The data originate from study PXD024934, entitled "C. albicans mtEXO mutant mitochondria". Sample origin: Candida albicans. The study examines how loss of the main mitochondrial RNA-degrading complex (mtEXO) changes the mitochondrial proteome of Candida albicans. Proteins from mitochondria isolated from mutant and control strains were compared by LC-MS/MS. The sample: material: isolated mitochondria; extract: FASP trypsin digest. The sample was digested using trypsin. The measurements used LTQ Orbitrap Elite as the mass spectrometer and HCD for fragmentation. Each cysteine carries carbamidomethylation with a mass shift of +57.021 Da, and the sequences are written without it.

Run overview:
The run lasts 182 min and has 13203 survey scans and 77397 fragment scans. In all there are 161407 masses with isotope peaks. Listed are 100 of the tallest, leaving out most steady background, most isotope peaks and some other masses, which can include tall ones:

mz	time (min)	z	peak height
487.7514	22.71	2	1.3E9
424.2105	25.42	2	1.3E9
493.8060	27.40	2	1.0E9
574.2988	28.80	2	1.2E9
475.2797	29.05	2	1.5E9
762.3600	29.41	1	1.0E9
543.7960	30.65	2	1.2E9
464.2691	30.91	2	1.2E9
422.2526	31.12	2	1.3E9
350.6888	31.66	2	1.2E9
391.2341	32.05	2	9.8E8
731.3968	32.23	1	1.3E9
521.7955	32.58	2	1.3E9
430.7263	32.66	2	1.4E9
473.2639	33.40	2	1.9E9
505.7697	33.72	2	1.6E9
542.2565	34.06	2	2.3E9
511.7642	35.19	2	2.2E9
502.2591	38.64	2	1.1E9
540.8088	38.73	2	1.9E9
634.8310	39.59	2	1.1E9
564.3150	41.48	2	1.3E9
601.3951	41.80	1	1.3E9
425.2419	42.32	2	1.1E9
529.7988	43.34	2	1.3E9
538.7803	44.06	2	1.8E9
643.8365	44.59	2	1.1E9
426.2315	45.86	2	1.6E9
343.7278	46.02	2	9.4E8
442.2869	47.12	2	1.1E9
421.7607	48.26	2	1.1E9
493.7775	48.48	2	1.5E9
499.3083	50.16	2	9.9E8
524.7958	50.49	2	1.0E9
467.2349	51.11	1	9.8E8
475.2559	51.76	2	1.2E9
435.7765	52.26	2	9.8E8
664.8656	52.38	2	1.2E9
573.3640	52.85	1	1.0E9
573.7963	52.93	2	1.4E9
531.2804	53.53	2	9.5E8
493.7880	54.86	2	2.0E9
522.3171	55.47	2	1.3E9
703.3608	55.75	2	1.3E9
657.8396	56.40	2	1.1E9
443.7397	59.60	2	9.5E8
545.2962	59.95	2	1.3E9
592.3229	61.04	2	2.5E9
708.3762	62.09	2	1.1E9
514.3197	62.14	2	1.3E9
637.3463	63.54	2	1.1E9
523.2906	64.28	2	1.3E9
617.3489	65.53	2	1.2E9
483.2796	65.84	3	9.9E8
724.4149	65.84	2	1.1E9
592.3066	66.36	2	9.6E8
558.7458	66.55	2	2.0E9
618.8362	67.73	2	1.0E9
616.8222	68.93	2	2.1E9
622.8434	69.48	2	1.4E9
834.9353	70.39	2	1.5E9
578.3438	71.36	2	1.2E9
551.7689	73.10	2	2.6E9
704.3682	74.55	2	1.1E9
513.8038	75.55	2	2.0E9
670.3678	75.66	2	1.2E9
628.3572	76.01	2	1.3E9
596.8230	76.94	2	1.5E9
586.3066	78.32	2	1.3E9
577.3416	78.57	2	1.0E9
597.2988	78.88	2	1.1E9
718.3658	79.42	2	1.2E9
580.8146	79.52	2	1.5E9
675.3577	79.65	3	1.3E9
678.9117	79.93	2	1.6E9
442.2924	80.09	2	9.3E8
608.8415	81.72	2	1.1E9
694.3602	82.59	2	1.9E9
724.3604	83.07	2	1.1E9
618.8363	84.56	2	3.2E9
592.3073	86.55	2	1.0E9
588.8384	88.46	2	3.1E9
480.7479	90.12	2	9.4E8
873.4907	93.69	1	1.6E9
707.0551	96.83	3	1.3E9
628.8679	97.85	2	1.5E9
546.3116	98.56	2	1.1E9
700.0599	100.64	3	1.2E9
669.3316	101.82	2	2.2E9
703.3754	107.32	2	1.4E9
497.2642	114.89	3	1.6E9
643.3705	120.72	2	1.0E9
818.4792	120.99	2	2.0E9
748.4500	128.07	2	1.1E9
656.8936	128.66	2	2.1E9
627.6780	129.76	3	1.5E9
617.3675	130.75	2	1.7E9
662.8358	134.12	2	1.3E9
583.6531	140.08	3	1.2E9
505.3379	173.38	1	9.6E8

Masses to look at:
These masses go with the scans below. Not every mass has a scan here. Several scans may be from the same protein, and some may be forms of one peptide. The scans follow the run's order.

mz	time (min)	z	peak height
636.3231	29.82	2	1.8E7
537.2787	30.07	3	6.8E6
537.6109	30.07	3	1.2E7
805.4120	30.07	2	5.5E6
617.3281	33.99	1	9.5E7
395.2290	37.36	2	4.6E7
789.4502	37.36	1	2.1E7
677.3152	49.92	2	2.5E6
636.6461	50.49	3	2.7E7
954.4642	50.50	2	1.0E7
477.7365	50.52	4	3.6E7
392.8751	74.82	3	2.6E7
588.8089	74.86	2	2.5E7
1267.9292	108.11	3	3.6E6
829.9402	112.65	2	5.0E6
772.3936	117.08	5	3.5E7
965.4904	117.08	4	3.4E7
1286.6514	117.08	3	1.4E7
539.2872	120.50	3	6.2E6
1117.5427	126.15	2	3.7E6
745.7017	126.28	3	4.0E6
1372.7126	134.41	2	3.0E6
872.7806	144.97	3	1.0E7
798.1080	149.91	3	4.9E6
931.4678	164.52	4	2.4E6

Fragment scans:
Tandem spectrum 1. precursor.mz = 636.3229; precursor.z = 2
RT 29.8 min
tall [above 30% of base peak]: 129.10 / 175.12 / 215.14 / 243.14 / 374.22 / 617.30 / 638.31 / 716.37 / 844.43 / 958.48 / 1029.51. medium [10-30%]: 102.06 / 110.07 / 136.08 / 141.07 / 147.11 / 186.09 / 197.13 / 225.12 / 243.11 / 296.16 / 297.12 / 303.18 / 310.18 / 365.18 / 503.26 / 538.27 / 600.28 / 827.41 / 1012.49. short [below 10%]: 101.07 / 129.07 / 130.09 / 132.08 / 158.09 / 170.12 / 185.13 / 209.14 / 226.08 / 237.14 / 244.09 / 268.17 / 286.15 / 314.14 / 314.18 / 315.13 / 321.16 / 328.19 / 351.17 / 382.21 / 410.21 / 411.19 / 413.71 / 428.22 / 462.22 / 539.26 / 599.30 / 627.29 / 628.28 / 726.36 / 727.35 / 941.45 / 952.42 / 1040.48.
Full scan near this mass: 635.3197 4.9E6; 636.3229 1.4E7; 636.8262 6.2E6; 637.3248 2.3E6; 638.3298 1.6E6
Fragment ions: 101.07 immonium Q, 102.06 a1, 158.09 y1-17, 175.12 y1, 185.13 int(LA), 186.09 int(AN), 215.14 a2, 225.12 b2-18, 226.08 int(NE-18), 243.11 int(NQ), 243.14 b2, 244.09 int(NE), 286.15 y2-17, 296.16 b3-18, 297.12 int(NEA-18), 303.18 y2, 315.13 int(NEA), 374.22 y3, 410.21 b4-18, 411.19 b4-17, 413.71 y7-18^2+, 428.22 b4, 503.26 y4, 538.27 b5-18, 599.30 y5-18, 600.28 y5-17, 617.30 y5, 638.31 b6-17, 716.37 y6, 827.41 y7-17, 844.43 y7, 941.45 y8-17, 958.48 y8, 1012.49 y9-17, 1029.51 y9
Rank 1: ELANQVNEAQR (confidence 0.99)
From: Rho family guanine nucleotide exchange factor (CDC24, A0A1D8PNB5)

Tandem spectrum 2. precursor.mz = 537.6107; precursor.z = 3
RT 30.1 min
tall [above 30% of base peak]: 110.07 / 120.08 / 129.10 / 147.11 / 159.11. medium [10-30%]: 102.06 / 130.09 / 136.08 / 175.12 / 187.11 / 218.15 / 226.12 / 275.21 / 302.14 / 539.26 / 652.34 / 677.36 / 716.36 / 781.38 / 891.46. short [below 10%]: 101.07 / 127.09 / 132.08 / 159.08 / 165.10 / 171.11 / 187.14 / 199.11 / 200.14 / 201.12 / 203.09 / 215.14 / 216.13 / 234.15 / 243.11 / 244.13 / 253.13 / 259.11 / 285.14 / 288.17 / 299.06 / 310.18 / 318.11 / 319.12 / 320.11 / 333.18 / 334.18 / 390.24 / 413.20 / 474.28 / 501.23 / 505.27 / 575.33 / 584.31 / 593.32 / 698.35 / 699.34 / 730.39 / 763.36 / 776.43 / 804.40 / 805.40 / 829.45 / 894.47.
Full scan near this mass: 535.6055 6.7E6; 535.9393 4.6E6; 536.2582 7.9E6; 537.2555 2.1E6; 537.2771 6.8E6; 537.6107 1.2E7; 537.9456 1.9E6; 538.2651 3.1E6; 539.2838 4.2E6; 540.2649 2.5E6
Fragment ions: 102.06 immonium E, 120.08 immonium F, 129.10 y1-18, 130.09 y1-17, 147.11 y1, 187.11 y3-17^2+, 199.11 b2-17, 216.13 b2, 244.13 y4-18^2+, 275.21 y2, 390.24 y3, 501.23 int(PTTSN), 505.27 y4, 584.31 b6-18, 652.34 y5, 698.35 b7-18, 699.34 b7-17, 716.36 b7, 763.36 y6-18, 781.38 y6, 829.45 b8, 894.47 y7
Rank 1: KSPTTSNIEFDDKK isolated at M+1 (confidence 0.99)
From: Dolichyl-phosphate-mannose--protein mannosyltransferase 4 (PMT4, Q59X23)

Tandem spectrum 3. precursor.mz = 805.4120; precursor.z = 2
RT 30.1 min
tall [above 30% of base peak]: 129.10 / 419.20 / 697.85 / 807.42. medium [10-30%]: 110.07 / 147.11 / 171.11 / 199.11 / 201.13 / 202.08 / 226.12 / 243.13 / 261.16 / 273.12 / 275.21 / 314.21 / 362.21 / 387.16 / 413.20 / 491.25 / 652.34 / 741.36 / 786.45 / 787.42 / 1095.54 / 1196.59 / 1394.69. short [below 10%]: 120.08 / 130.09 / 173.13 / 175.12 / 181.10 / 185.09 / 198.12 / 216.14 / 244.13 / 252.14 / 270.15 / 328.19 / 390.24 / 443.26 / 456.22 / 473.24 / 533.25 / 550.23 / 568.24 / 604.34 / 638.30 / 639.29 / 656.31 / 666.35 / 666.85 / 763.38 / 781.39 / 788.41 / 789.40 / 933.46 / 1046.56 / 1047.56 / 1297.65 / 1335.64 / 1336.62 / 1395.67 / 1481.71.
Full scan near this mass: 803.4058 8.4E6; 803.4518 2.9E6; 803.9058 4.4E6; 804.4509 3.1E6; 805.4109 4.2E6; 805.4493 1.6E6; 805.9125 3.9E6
Fragment ions: 120.08 immonium F, 129.10 y1-18, 130.09 y1-17, 147.11 y1, 198.12 b2-18, 199.11 b2-17, 216.14 b2, 275.21 y2, 390.24 y3, 652.34 y5, 697.85 y12^2+, 741.36 y13^2+, 763.38 y6-18, 781.39 y6, 1095.54 y9, 1196.59 y10, 1297.65 y11, 1335.64 b12, 1394.69 y12, 1481.71 y13
Rank 1: KSPTTSNIEFDDKK (confidence 0.99)
From: Dolichyl-phosphate-mannose--protein mannosyltransferase 4 (PMT4, Q59X23)

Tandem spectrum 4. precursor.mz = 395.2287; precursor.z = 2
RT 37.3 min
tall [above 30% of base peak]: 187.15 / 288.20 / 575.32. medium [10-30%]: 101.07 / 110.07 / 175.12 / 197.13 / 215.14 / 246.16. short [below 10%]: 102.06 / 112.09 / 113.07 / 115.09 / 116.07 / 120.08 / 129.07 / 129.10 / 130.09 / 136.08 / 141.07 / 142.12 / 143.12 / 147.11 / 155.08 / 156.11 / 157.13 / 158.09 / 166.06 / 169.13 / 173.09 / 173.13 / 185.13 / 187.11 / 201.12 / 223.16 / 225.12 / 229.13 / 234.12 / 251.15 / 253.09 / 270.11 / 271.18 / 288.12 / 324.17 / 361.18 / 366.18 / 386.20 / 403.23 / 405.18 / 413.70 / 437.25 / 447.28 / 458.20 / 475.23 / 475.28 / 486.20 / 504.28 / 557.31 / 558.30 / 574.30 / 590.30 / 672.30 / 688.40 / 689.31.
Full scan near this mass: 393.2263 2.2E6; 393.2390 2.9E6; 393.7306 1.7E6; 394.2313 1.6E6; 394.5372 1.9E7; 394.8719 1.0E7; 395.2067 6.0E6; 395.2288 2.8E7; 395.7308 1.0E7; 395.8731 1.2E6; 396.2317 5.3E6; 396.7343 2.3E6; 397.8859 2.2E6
Fragment ions: 112.09 immonium R-17, 155.08 int(AT-18), 157.13 int(LA-28), 158.09 y1-17, 173.09 int(AT), 175.12 y1, 185.13 int(LA), 187.15 a2, 197.13 b2-18, 215.14 b2, 270.11 int(ATD-18), 271.18 y2-17, 288.12 int(ATD), 288.20 y2, 386.20 y3-17, 403.23 y3, 504.28 y4, 557.31 y5-18, 558.30 y5-17, 575.32 y5, 688.40 y6
Rank 1: TLATDLR (confidence 0.98)
From: Dolichyl-phosphate-mannose--protein mannosyltransferase 4 (PMT4, Q59X23)

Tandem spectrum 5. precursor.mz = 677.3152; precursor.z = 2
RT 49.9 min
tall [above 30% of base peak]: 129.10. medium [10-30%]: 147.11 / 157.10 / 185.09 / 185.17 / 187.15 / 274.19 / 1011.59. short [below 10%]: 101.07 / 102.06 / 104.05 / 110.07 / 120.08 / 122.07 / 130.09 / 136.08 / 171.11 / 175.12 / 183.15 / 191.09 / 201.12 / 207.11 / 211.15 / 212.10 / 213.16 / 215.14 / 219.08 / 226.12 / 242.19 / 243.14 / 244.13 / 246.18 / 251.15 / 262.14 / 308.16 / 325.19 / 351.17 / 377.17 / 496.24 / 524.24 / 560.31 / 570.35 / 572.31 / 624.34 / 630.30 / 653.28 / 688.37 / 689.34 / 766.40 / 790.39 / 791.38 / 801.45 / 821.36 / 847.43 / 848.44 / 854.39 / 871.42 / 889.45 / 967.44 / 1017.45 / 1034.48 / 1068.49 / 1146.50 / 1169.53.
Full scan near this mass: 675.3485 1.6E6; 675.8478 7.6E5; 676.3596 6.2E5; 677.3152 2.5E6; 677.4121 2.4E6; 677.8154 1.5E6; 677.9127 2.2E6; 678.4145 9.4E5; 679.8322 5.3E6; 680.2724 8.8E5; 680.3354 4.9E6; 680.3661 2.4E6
Fragment ions: 102.06 immonium E, 120.08 immonium F, 129.10 y1-18, 130.09 y1-17, 147.11 y1, 157.10 a2, 185.09 b2, 244.13 y2-18, 262.14 y2, 377.17 y3, 524.24 y4, 653.28 y5, 967.44 y8, 1068.49 y9, 1169.53 y10
Rank 1: SPTTSNIEFDDK (confidence 0.99)
From: Dolichyl-phosphate-mannose--protein mannosyltransferase 4 (PMT4, Q59X23)
Probable second peptide in the scan: TLKPIIQANEVK, 2+, precursor 677.41. Ions: 215.14 b2, 246.18 y2, 560.31 y5, 688.37 y6, 801.45 y7, 1011.59 y9

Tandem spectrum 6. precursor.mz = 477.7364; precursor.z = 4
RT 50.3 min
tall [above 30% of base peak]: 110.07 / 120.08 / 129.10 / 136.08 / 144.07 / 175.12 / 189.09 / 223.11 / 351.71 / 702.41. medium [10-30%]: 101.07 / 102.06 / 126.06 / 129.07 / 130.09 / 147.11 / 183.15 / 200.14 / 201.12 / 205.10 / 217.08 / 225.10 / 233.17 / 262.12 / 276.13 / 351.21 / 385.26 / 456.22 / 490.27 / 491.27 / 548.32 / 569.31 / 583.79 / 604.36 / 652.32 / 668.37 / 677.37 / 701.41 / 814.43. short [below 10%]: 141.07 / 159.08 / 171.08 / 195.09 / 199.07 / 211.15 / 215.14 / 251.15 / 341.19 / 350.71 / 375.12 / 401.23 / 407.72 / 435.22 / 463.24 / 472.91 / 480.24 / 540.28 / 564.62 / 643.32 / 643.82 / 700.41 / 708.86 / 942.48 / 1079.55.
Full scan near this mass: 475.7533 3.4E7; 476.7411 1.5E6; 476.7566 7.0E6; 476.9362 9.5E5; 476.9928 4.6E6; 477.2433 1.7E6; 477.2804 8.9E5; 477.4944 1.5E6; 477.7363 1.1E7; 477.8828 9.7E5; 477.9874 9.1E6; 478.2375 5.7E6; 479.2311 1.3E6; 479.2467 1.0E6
Fragment ions: 101.07 immonium Q, 102.06 immonium E, 110.07 immonium H, 120.08 immonium F, 129.07 int(GA), 136.08 immonium Y, 141.07 int(TG-18), 159.08 int(TG), 175.12 y1, 183.15 int(PL-28), 189.09 a2, 199.07 b2-18, 211.15 int(PL), 217.08 b2, 251.15 int(LH), 276.13 int(GAF), 385.26 y3, 407.72 y6^2+, 435.22 y10^3+, 463.24 y7-17^2+, 472.91 y11^3+, 540.28 y8^2+, 548.32 y4, 564.62 y14^3+, 583.79 y9^2+, 643.32 y10-18^2+, 643.82 y10-18^2+ M+1, 652.32 y10^2+, 677.37 y5, 708.86 y11^2+, 814.43 y6, 942.48 y7, 1079.55 y8
Rank 1: DTGAFLHSHQHEYPLR (confidence 0.99)
From: Dolichyl-phosphate-mannose--protein mannosyltransferase 4 (PMT4, Q59X23)

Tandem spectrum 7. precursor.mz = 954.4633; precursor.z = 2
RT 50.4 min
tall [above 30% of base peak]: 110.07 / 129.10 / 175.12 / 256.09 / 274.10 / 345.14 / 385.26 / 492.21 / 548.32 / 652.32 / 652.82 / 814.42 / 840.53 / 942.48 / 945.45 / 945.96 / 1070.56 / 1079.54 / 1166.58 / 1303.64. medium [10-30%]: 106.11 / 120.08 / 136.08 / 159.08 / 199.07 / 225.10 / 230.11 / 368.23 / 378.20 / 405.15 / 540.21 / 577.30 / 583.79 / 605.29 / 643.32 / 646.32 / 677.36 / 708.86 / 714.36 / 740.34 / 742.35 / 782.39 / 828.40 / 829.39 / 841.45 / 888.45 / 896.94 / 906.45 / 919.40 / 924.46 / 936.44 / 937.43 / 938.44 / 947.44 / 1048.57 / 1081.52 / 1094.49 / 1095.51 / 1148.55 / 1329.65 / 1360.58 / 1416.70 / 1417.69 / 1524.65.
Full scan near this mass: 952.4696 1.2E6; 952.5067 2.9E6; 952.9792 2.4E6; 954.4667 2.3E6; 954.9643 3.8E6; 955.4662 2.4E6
Same neutral mass as scan 6, at another charge and at about the same time. Shared peaks include that scan's y4, y5, y6, y7, y8, y9^2+, y10^2+ and y11^2+.
Fragment ions: 110.07 immonium H, 120.08 immonium F, 136.08 immonium Y, 159.08 int(TG), 175.12 y1, 199.07 b2-18, 225.10 int(HS), 230.11 int(TGA), 256.09 b3-18, 274.10 b3, 345.14 b4, 368.23 y3-17, 385.26 y3, 492.21 b5, 548.32 y4, 577.30 a6, 583.79 y9^2+, 605.29 b6, 643.32 y10-18^2+, 652.32 y10^2+, 652.82 y10^2+ M+1, 677.36 y5, 708.86 y11^2+, 714.36 a7, 742.35 b7, 782.39 y12^2+, 814.42 y6, 829.39 b8, 888.45 y15-17^2+, 896.94 y15^2+, 924.46 y7-18, 942.48 y7, 945.45 precursor-18^2+, 945.96 precursor-17^2+, 1079.54 y8, 1094.49 b10, 1148.55 y9-18, 1166.58 y9, 1303.64 y10, 1360.58 b12, 1416.70 y11
Rank 1: DTGAFLHSHQHEYPLR (confidence 0.99)
From: Dolichyl-phosphate-mannose--protein mannosyltransferase 4 (PMT4, Q59X23)

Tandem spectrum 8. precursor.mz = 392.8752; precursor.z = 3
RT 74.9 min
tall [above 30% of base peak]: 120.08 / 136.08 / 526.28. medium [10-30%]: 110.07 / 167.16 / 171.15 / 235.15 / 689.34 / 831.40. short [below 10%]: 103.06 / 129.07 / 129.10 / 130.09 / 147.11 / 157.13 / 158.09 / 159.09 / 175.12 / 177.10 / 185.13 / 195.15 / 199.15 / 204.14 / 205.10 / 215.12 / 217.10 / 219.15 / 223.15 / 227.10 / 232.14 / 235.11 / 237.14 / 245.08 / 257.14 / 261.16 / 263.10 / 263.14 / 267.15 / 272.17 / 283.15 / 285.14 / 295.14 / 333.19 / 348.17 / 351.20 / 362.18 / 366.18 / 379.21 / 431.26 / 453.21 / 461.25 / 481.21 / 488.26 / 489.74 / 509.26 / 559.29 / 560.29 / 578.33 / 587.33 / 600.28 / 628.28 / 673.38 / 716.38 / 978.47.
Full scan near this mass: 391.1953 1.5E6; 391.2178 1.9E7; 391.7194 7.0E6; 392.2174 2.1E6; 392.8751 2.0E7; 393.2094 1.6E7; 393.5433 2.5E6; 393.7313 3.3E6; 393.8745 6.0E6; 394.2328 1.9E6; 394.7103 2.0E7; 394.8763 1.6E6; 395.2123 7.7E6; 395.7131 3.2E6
Fragment ions: 110.07 immonium H, 120.08 immonium F, 129.10 y1-18, 130.09 y1-17, 147.11 y1, 171.15 a2, 177.10 int(FG-28), 199.15 b2, 204.14 y2, 205.10 int(FG), 235.11 int(FD-28), 237.14 int(VH), 245.08 int(DE), 257.14 int(HF-28), 263.10 int(FD), 285.14 int(HF), 333.19 y3-18, 348.17 int(EVH-18), 351.20 y3, 366.18 int(EVH), 481.21 int(DEVH), 488.26 y4, 489.74 y8^2+, 587.33 y5, 716.38 y6, 831.40 y7, 978.47 y8
Rank 1: VVFDEVHFGK (confidence 0.99)
From: Dolichyl-phosphate-mannose--protein mannosyltransferase 4 (PMT4, Q59X23)

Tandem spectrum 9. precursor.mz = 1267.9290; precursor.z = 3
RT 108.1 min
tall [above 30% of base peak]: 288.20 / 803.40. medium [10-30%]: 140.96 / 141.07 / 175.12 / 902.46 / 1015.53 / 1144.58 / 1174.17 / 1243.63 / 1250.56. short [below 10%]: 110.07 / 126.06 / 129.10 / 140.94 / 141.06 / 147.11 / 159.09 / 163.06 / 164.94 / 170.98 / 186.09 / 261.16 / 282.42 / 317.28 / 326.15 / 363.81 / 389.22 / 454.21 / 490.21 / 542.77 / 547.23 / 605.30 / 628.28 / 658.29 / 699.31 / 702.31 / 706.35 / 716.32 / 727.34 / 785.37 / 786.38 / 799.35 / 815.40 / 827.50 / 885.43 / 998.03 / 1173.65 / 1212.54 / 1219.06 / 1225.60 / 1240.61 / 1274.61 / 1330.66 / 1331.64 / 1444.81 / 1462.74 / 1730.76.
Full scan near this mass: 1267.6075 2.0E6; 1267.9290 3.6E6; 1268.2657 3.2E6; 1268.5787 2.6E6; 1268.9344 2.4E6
Fragment ions: 129.10 y1-18, 147.11 y1, 159.09 immonium W, 186.09 int(GQ), 261.16 y2, 326.15 int(PNN), 389.22 y4, 454.21 int(PNNQ), 605.30 y6, 699.31 b7-17, 706.35 y7, 716.32 b7, 785.37 y8-18, 786.38 y8-17, 803.40 y8, 815.40 b8, 885.43 y9-17, 902.46 y9, 1015.53 y10, 1144.58 y11, 1274.61 b12, 1330.66 y12
Rank 1: ISSN[+0.9840]GQQVTCVVQENAANDPNNQWEIVPTSEGANK isolated at M+2 (confidence 0.85); else other (confidence 0.15)
From: Dolichyl-phosphate-mannose--protein mannosyltransferase 4 (PMT4, Q59X23)

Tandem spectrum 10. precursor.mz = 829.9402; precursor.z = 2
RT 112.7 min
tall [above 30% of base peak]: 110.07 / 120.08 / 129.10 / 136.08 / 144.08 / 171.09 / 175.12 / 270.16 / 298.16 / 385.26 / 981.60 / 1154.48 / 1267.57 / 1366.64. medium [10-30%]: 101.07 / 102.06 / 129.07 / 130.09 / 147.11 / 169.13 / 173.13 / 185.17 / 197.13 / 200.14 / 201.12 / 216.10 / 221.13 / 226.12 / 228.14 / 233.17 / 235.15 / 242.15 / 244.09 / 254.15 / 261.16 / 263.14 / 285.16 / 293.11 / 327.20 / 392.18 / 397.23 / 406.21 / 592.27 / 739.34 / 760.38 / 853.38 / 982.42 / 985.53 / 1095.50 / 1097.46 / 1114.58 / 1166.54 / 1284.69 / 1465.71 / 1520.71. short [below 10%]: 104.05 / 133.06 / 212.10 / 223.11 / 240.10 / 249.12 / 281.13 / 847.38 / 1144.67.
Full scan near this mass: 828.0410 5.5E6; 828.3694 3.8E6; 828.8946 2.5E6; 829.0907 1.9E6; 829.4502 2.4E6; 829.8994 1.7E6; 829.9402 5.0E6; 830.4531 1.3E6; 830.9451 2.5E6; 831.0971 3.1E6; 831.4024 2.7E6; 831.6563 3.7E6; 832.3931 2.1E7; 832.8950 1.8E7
Fragment ions: 102.06 immonium E, 120.08 immonium F, 175.12 y1, 233.17 a2, 261.16 b2, 385.26 y3, 985.53 y8, 1114.58 y9, 1284.69 y11
Rank 1: FLNGLECNINVPIR (confidence 0.90)
From: Rho family guanine nucleotide exchange factor (CDC24, A0A1D8PNB5)

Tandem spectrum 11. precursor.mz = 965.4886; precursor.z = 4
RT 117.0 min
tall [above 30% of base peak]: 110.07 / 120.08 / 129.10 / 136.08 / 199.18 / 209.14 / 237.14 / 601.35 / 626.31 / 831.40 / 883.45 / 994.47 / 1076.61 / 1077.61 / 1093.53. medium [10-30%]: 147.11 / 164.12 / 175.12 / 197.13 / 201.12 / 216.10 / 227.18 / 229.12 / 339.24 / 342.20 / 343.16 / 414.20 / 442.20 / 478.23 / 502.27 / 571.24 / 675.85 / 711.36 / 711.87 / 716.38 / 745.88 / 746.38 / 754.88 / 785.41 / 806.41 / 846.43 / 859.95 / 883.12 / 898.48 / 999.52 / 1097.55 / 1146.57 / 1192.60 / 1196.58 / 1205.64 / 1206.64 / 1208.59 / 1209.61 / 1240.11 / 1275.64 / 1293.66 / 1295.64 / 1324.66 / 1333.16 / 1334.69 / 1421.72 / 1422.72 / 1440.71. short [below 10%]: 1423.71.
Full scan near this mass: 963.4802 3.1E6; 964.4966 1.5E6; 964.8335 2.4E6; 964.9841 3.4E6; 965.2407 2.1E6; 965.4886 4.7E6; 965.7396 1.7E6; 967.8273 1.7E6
Fragment ions: 110.07 immonium H, 120.08 immonium F, 136.08 immonium Y, 175.12 y1, 199.18 int(LL-28), 201.12 int(TV), 209.14 a2, 216.10 int(GTG), 227.18 int(LL), 237.14 b2, 339.24 int(PLK), 414.20 y3-17, 502.27 y4, 601.35 y5, 626.31 b12^2+, 675.85 b13^2+, 711.36 b14^2+, 711.87 y12-18^2+, 716.38 y6, 745.88 b15-18^2+, 746.38 b15-18^2+ M+1, 754.88 b15^2+, 785.41 b8, 831.40 y7, 859.95 b17^2+, 898.48 b9, 994.47 y8, 999.52 b10, 1093.53 y9, 1192.60 y10, 1209.61 b23^2+, 1275.64 y11-18, 1293.66 y11, 1295.64 y23-17^2+, 1324.66 b25-18^2+, 1421.72 b14, 1422.72 y12-18, 1423.71 y12-17, 1440.71 y12
Rank 1: HVGTGGYLLTHDVASPLKPTN[+0.9840]EEFTVVYDDVAQQR isolated at M+1 (confidence 0.50); else HVGTGGYLLTHDVASPLKPTNEEFTVVYDDVAQQR isolated at M+2 (confidence 0.40)
The extra dalton could be deamidation or an isotope peak.
From: Dolichyl-phosphate-mannose--protein mannosyltransferase 4 (PMT4, Q59X23)

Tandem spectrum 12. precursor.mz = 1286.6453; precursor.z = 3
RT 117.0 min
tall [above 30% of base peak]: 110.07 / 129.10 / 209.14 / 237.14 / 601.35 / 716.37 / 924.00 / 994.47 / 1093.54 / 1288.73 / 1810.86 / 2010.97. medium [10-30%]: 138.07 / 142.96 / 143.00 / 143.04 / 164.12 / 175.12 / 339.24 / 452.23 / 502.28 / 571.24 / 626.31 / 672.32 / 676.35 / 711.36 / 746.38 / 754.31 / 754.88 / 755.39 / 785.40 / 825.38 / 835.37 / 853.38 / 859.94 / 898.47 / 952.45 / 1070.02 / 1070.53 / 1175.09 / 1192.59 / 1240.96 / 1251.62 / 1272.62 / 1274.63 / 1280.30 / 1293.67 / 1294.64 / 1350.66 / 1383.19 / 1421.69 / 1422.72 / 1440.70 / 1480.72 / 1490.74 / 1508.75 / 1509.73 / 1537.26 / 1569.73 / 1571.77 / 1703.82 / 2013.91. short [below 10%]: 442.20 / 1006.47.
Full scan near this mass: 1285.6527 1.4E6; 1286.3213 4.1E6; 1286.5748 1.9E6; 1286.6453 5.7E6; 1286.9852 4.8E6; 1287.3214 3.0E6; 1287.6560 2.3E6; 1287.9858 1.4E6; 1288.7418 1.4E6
Fragment ions: 110.07 immonium H, 175.12 y1, 209.14 a2, 237.14 b2, 339.24 int(PLK), 452.23 b5, 502.28 y4, 601.35 y5, 626.31 b12^2+, 672.32 b7, 711.36 b14^2+, 716.37 y6, 754.88 b15^2+, 755.39 b15^2+ M+1, 785.40 b8, 859.94 b17^2+, 898.47 b9, 924.00 b18^2+, 994.47 y8, 1006.47 y17^2+, 1070.53 y18^2+, 1093.54 y9, 1192.59 y10, 1240.96 y34^3+, 1251.62 b12, 1274.63 b24-17^2+, 1293.67 y11, 1350.66 b13, 1383.19 b26^2+, 1421.69 b14, 1422.72 y12-18, 1440.70 y12, 1480.72 y26^2+, 1490.74 b15-18, 1508.75 b15, 1537.26 y27^2+, 1569.73 y13, 1571.77 b29^2+, 1703.82 y30^2+
Rank 1: HVGTGGYLLTHDVASPLKPTN[+0.9840]EEFTVVYDDVAQQR (confidence 0.90)
From: Dolichyl-phosphate-mannose--protein mannosyltransferase 4 (PMT4, Q59X23)

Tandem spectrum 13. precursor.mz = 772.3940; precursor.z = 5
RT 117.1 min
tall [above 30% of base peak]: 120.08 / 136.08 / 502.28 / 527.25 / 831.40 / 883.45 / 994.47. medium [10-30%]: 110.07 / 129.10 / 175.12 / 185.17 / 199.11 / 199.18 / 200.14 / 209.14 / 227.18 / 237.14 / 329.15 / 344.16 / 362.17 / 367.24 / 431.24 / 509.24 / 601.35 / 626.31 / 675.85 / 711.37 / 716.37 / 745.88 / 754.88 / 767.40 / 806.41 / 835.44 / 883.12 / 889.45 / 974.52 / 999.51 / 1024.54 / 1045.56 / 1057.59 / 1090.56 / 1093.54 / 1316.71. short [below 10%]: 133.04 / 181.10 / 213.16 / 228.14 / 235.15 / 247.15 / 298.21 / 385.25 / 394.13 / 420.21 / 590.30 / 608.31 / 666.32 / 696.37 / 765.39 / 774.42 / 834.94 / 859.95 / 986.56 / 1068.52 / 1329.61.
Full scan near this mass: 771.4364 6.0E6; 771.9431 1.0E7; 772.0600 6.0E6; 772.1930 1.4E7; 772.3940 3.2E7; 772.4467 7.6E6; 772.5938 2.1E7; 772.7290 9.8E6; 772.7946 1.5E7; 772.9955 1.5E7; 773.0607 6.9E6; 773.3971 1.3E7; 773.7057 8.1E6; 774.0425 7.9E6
Fragment ions: 110.07 immonium H, 120.08 immonium F, 136.08 immonium Y, 175.12 y1, 181.10 int(PT-18), 199.11 int(PT), 199.18 int(LL-28), 209.14 a2, 227.18 int(LL), 237.14 b2, 394.13 int(YDD), 431.24 y3, 502.28 y4, 509.24 b6, 601.35 y5, 626.31 b12^2+, 675.85 b13^2+, 711.37 b14^2+, 716.37 y6, 745.88 b15-18^2+, 754.88 b15^2+, 767.40 b8-18, 806.41 b23^3+, 831.40 y7, 859.95 b17^2+, 994.47 y8, 1093.54 y9
Rank 1: HVGTGGYLLTHDVASPLKPTNEEFTVVYDDVAQQR isolated at M+1 (confidence 0.95)
From: Dolichyl-phosphate-mannose--protein mannosyltransferase 4 (PMT4, Q59X23)

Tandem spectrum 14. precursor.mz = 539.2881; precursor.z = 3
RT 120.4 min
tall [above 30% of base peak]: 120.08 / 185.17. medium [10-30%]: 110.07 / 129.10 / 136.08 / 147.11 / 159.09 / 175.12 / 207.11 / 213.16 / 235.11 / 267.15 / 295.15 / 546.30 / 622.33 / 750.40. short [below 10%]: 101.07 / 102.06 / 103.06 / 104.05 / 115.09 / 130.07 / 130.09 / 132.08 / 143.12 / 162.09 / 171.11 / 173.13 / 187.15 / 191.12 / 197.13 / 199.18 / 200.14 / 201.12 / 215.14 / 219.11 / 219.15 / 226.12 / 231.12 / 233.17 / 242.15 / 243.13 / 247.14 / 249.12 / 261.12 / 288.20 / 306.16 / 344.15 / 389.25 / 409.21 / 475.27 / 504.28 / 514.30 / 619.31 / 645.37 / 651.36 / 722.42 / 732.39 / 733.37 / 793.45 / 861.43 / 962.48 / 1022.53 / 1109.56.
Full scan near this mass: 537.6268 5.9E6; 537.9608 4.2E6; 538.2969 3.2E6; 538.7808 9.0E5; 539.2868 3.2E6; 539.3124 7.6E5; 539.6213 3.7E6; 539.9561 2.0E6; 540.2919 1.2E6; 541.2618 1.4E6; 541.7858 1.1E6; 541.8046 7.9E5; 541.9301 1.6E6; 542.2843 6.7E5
Fragment ions: 102.06 immonium E, 120.08 immonium F, 129.10 y1-18, 130.09 y1-17, 147.11 y1, 185.17 a2, 213.16 b2, 344.15 int(IDD), 389.25 y3, 504.28 y4, 619.31 y5, 732.39 y6, 962.48 y8, 1109.56 y9
Rank 1: IVFFFTEIDDNKK (confidence 0.99)
From: Rho family guanine nucleotide exchange factor (CDC24, A0A1D8PNB5)

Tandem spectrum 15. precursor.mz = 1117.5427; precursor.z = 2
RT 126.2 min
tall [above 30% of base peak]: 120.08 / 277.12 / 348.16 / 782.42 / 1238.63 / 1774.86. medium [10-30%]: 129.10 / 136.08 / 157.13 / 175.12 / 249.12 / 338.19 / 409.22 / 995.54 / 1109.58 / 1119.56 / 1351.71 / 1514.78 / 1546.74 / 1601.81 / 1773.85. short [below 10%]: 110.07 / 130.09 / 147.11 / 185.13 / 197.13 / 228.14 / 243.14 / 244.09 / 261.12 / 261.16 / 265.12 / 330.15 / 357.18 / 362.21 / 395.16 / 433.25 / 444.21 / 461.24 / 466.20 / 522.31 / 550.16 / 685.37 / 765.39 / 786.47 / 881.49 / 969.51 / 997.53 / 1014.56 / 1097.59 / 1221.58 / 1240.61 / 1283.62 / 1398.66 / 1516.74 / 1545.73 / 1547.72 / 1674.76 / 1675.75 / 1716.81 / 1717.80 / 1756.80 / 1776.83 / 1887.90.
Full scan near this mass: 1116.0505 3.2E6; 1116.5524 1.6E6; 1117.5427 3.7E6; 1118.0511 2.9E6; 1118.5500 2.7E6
Fragment ions: 120.08 immonium F, 136.08 immonium Y, 157.13 int(AI-28), 175.12 y1, 185.13 int(AI), 197.13 int(VP), 243.14 int(IE), 244.09 int(EN), 249.12 a2, 261.12 int(PY), 277.12 b2, 330.15 b3-18, 338.19 y2, 348.16 b3, 357.18 int(IEN), 409.22 y3, 433.25 a4, 461.24 b4, 522.31 y4, 685.37 y5, 765.39 y6-17, 782.42 y6, 881.49 y7, 995.54 y8, 1109.58 y9, 1238.63 y10, 1351.71 y11, 1514.78 y12, 1601.81 y13, 1773.85 y15, 1774.86 y15 M+1
Rank 1: FEAIGDSYIENNVPYIAYR (confidence 0.99)
From: Dolichyl-phosphate-mannose--protein mannosyltransferase 4 (PMT4, Q59X23)

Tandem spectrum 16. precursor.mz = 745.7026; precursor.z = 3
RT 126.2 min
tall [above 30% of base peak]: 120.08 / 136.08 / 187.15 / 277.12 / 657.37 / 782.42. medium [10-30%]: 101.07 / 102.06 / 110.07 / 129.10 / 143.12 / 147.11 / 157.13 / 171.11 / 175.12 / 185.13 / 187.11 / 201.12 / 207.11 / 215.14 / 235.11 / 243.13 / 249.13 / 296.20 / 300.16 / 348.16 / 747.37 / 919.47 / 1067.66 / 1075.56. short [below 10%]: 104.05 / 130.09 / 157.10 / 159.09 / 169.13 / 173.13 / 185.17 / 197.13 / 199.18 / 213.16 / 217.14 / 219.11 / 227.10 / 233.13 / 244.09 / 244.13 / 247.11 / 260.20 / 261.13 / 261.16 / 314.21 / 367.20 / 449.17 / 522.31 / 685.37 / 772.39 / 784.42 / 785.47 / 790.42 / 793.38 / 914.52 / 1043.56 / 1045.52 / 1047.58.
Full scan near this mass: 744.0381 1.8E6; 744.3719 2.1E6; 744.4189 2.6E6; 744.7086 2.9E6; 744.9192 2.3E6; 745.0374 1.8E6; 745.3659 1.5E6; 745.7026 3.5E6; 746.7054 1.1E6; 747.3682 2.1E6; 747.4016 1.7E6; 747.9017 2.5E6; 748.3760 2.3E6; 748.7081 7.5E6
Fragment ions: 102.06 immonium E, 120.08 immonium F, 136.08 immonium Y, 175.12 y1, 249.13 a2, 277.12 b2, 348.16 b3, 522.31 y4, 685.37 y5, 782.42 y6
Rank 1: FEAIGDSYIENNVPYIAYR isolated at M+1 (confidence 0.85); else other (confidence 0.15)
From: Dolichyl-phosphate-mannose--protein mannosyltransferase 4 (PMT4, Q59X23)

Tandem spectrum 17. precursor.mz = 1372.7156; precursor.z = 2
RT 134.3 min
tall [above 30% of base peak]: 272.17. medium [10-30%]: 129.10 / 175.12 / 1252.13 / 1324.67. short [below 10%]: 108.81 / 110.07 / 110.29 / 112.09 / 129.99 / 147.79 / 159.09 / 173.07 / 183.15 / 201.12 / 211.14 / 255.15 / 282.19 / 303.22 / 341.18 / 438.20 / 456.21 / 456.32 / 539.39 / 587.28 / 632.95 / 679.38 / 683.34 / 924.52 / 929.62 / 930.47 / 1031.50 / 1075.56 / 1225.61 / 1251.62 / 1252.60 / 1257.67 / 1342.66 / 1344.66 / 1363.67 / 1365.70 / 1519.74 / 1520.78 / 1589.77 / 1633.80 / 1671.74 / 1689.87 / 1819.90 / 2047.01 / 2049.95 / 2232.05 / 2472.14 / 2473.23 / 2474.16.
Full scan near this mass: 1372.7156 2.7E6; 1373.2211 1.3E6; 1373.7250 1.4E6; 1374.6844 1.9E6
Fragment ions: 112.09 immonium R-17, 159.09 immonium W, 175.12 y1, 183.15 int(IP-28), 211.14 int(IP), 255.15 y2-17, 272.17 y2, 341.18 int(PDK), 456.21 int(PDKD), 679.38 b6-18, 924.52 b8, 930.47 y8, 1031.50 y9, 1251.62 y21^2+, 1252.13 y21^2+ M+1, 1257.67 y11, 1363.67 precursor-17^2+, 1633.80 y14, 1819.90 y15, 2047.01 y17
Rank 1: KIPDKDNIWNFDLITNLQSTDPR isolated at M+1 (confidence 0.90)
From: Dolichyl-phosphate-mannose--protein mannosyltransferase 4 (PMT4, Q59X23)

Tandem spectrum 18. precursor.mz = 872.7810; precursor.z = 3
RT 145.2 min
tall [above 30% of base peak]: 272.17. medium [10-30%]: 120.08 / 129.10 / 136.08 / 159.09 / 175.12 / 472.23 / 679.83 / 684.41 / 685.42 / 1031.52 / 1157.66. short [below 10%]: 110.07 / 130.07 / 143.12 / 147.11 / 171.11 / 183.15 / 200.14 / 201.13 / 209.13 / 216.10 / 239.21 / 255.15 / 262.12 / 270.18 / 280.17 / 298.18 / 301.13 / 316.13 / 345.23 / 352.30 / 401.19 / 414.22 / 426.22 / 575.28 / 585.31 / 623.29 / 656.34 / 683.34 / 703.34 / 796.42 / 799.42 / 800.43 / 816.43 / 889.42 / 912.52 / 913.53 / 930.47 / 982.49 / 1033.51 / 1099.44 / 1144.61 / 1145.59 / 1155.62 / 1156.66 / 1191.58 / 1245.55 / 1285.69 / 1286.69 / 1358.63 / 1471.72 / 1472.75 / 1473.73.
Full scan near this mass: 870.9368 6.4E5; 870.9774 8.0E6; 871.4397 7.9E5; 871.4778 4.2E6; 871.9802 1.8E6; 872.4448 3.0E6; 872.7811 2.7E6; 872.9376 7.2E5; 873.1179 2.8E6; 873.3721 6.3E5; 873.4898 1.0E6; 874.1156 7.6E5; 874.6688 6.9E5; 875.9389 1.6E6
Fragment ions: 120.08 immonium F, 159.09 immonium W, 175.12 y1, 183.15 a2, 216.10 int(TN), 255.15 y2-17, 262.12 int(NF), 272.17 y2, 298.18 a3, 301.13 int(WN), 414.22 int(NIW), 575.28 y5, 679.83 b11^2+, 683.34 b6, 703.34 y6, 796.42 b7, 816.43 y7, 930.47 y8, 982.49 b8, 1031.52 y9, 1144.61 y10, 1145.59 y19^2+, 1358.63 b11, 1471.72 b12
Rank 1: IPDKDNIWNFDLITNLQSTDPR isolated at M+1 (confidence 0.99)
From: Dolichyl-phosphate-mannose--protein mannosyltransferase 4 (PMT4, Q59X23)

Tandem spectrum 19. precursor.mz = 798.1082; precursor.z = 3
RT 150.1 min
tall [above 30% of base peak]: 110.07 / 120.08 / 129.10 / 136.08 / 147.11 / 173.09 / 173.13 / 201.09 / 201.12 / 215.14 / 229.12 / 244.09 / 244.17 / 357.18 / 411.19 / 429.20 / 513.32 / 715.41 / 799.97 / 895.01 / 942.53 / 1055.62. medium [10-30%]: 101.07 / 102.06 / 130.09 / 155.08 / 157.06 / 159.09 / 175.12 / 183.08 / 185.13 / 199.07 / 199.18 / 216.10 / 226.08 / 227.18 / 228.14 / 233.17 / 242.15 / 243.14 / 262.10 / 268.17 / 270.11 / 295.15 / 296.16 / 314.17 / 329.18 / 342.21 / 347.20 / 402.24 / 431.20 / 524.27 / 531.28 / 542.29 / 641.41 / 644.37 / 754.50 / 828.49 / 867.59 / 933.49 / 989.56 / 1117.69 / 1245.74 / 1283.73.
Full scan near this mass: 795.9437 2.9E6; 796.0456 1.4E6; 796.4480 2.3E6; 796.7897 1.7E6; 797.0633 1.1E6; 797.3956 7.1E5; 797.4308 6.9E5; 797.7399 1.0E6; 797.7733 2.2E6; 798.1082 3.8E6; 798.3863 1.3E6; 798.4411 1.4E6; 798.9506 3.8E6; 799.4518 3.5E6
Fragment ions: 101.07 immonium Q, 102.06 immonium E, 120.08 immonium F, 136.08 immonium Y, 157.06 b2-18, 175.12 y1, 244.09 b3-18, 262.10 b3, 270.11 int(DPG), 329.18 int(LQS), 342.21 int(LLD), 357.18 b4-18, 431.20 int(PGFE), 513.32 y4, 641.41 y5, 754.50 y6, 867.59 y7, 895.01 y15^2+, 1117.69 y9, 1245.74 y10
Rank 1: SSSLLDPGFELQSYILKPIQR isolated at M+1 (confidence 0.90)
From: Rho family guanine nucleotide exchange factor (CDC24, A0A1D8PNB5)

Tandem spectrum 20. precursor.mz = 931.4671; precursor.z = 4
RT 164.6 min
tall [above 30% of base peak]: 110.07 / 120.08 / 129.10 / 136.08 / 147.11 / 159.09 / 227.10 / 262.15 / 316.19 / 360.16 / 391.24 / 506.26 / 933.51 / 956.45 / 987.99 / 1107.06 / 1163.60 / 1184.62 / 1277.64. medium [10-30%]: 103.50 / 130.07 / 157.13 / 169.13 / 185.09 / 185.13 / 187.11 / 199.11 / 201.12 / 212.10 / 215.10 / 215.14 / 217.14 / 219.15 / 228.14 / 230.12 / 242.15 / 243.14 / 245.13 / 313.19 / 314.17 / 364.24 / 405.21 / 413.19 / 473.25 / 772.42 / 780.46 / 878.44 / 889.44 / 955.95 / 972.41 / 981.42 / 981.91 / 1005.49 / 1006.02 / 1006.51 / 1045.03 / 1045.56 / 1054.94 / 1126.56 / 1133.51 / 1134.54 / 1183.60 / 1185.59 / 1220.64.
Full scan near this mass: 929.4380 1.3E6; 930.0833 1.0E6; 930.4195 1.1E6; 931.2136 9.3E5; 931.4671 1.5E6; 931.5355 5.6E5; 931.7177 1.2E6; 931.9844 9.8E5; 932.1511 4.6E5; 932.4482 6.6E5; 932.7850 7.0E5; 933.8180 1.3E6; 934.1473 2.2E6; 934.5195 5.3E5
Fragment ions: nothing assigned
Rank 1: not identified

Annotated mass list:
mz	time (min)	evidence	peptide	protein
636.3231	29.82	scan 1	ELANQVNEAQR	CDC24
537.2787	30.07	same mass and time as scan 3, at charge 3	KSPTTSNIEFDDKK	PMT4
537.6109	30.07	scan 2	KSPTTSNIEFDDKK isolated at M+1	PMT4
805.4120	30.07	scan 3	KSPTTSNIEFDDKK	PMT4
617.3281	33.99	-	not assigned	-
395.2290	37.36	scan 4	TLATDLR	PMT4
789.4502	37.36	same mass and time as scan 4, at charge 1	TLATDLR	PMT4
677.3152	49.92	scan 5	SPTTSNIEFDDK	PMT4
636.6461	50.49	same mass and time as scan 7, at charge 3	DTGAFLHSHQHEYPLR	PMT4
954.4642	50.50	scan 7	DTGAFLHSHQHEYPLR	PMT4
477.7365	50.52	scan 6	DTGAFLHSHQHEYPLR	PMT4
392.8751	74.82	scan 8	VVFDEVHFGK	PMT4
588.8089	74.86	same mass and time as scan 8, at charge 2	VVFDEVHFGK	PMT4
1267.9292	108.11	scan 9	ISSN[+0.9840]GQQVTCVVQENAANDPNNQWEIVPTSEGANK isolated at M+2	PMT4
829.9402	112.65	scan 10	FLNGLECNINVPIR	CDC24
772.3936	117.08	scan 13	HVGTGGYLLTHDVASPLKPTNEEFTVVYDDVAQQR isolated at M+1	PMT4
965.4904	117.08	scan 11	HVGTGGYLLTHDVASPLKPTN[+0.9840]EEFTVVYDDVAQQR isolated at M+1 (uncertain)	PMT4
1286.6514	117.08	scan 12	HVGTGGYLLTHDVASPLKPTN[+0.9840]EEFTVVYDDVAQQR	PMT4
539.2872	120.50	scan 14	IVFFFTEIDDNKK	CDC24
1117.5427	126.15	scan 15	FEAIGDSYIENNVPYIAYR	PMT4
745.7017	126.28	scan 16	FEAIGDSYIENNVPYIAYR isolated at M+1	PMT4
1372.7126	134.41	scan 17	KIPDKDNIWNFDLITNLQSTDPR isolated at M+1	PMT4
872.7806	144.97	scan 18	IPDKDNIWNFDLITNLQSTDPR isolated at M+1	PMT4
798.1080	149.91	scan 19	SSSLLDPGFELQSYILKPIQR isolated at M+1	CDC24
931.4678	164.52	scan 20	not assigned	-

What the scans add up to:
- Scans 1, 10, 14 and 19: 4 peptides of Rho family guanine nucleotide exchange factor (CDC24, A0A1D8PNB5). These scans cover residues 334-347, 390-410, 454-464 and 518-530 of its 844 residues.
- Scans 2, 3, 4, 5, 6, 7, 8, 9, 11, 12, 13, 15, 16, 17 and 18: 10 peptides of Dolichyl-phosphate-mannose--protein mannosyltransferase 4 (PMT4, Q59X23). These scans cover residues 16-29, 72-81, 119-137, 340-355, 361-395, 409-443, 471-477 and 510-532 of its 755 residues.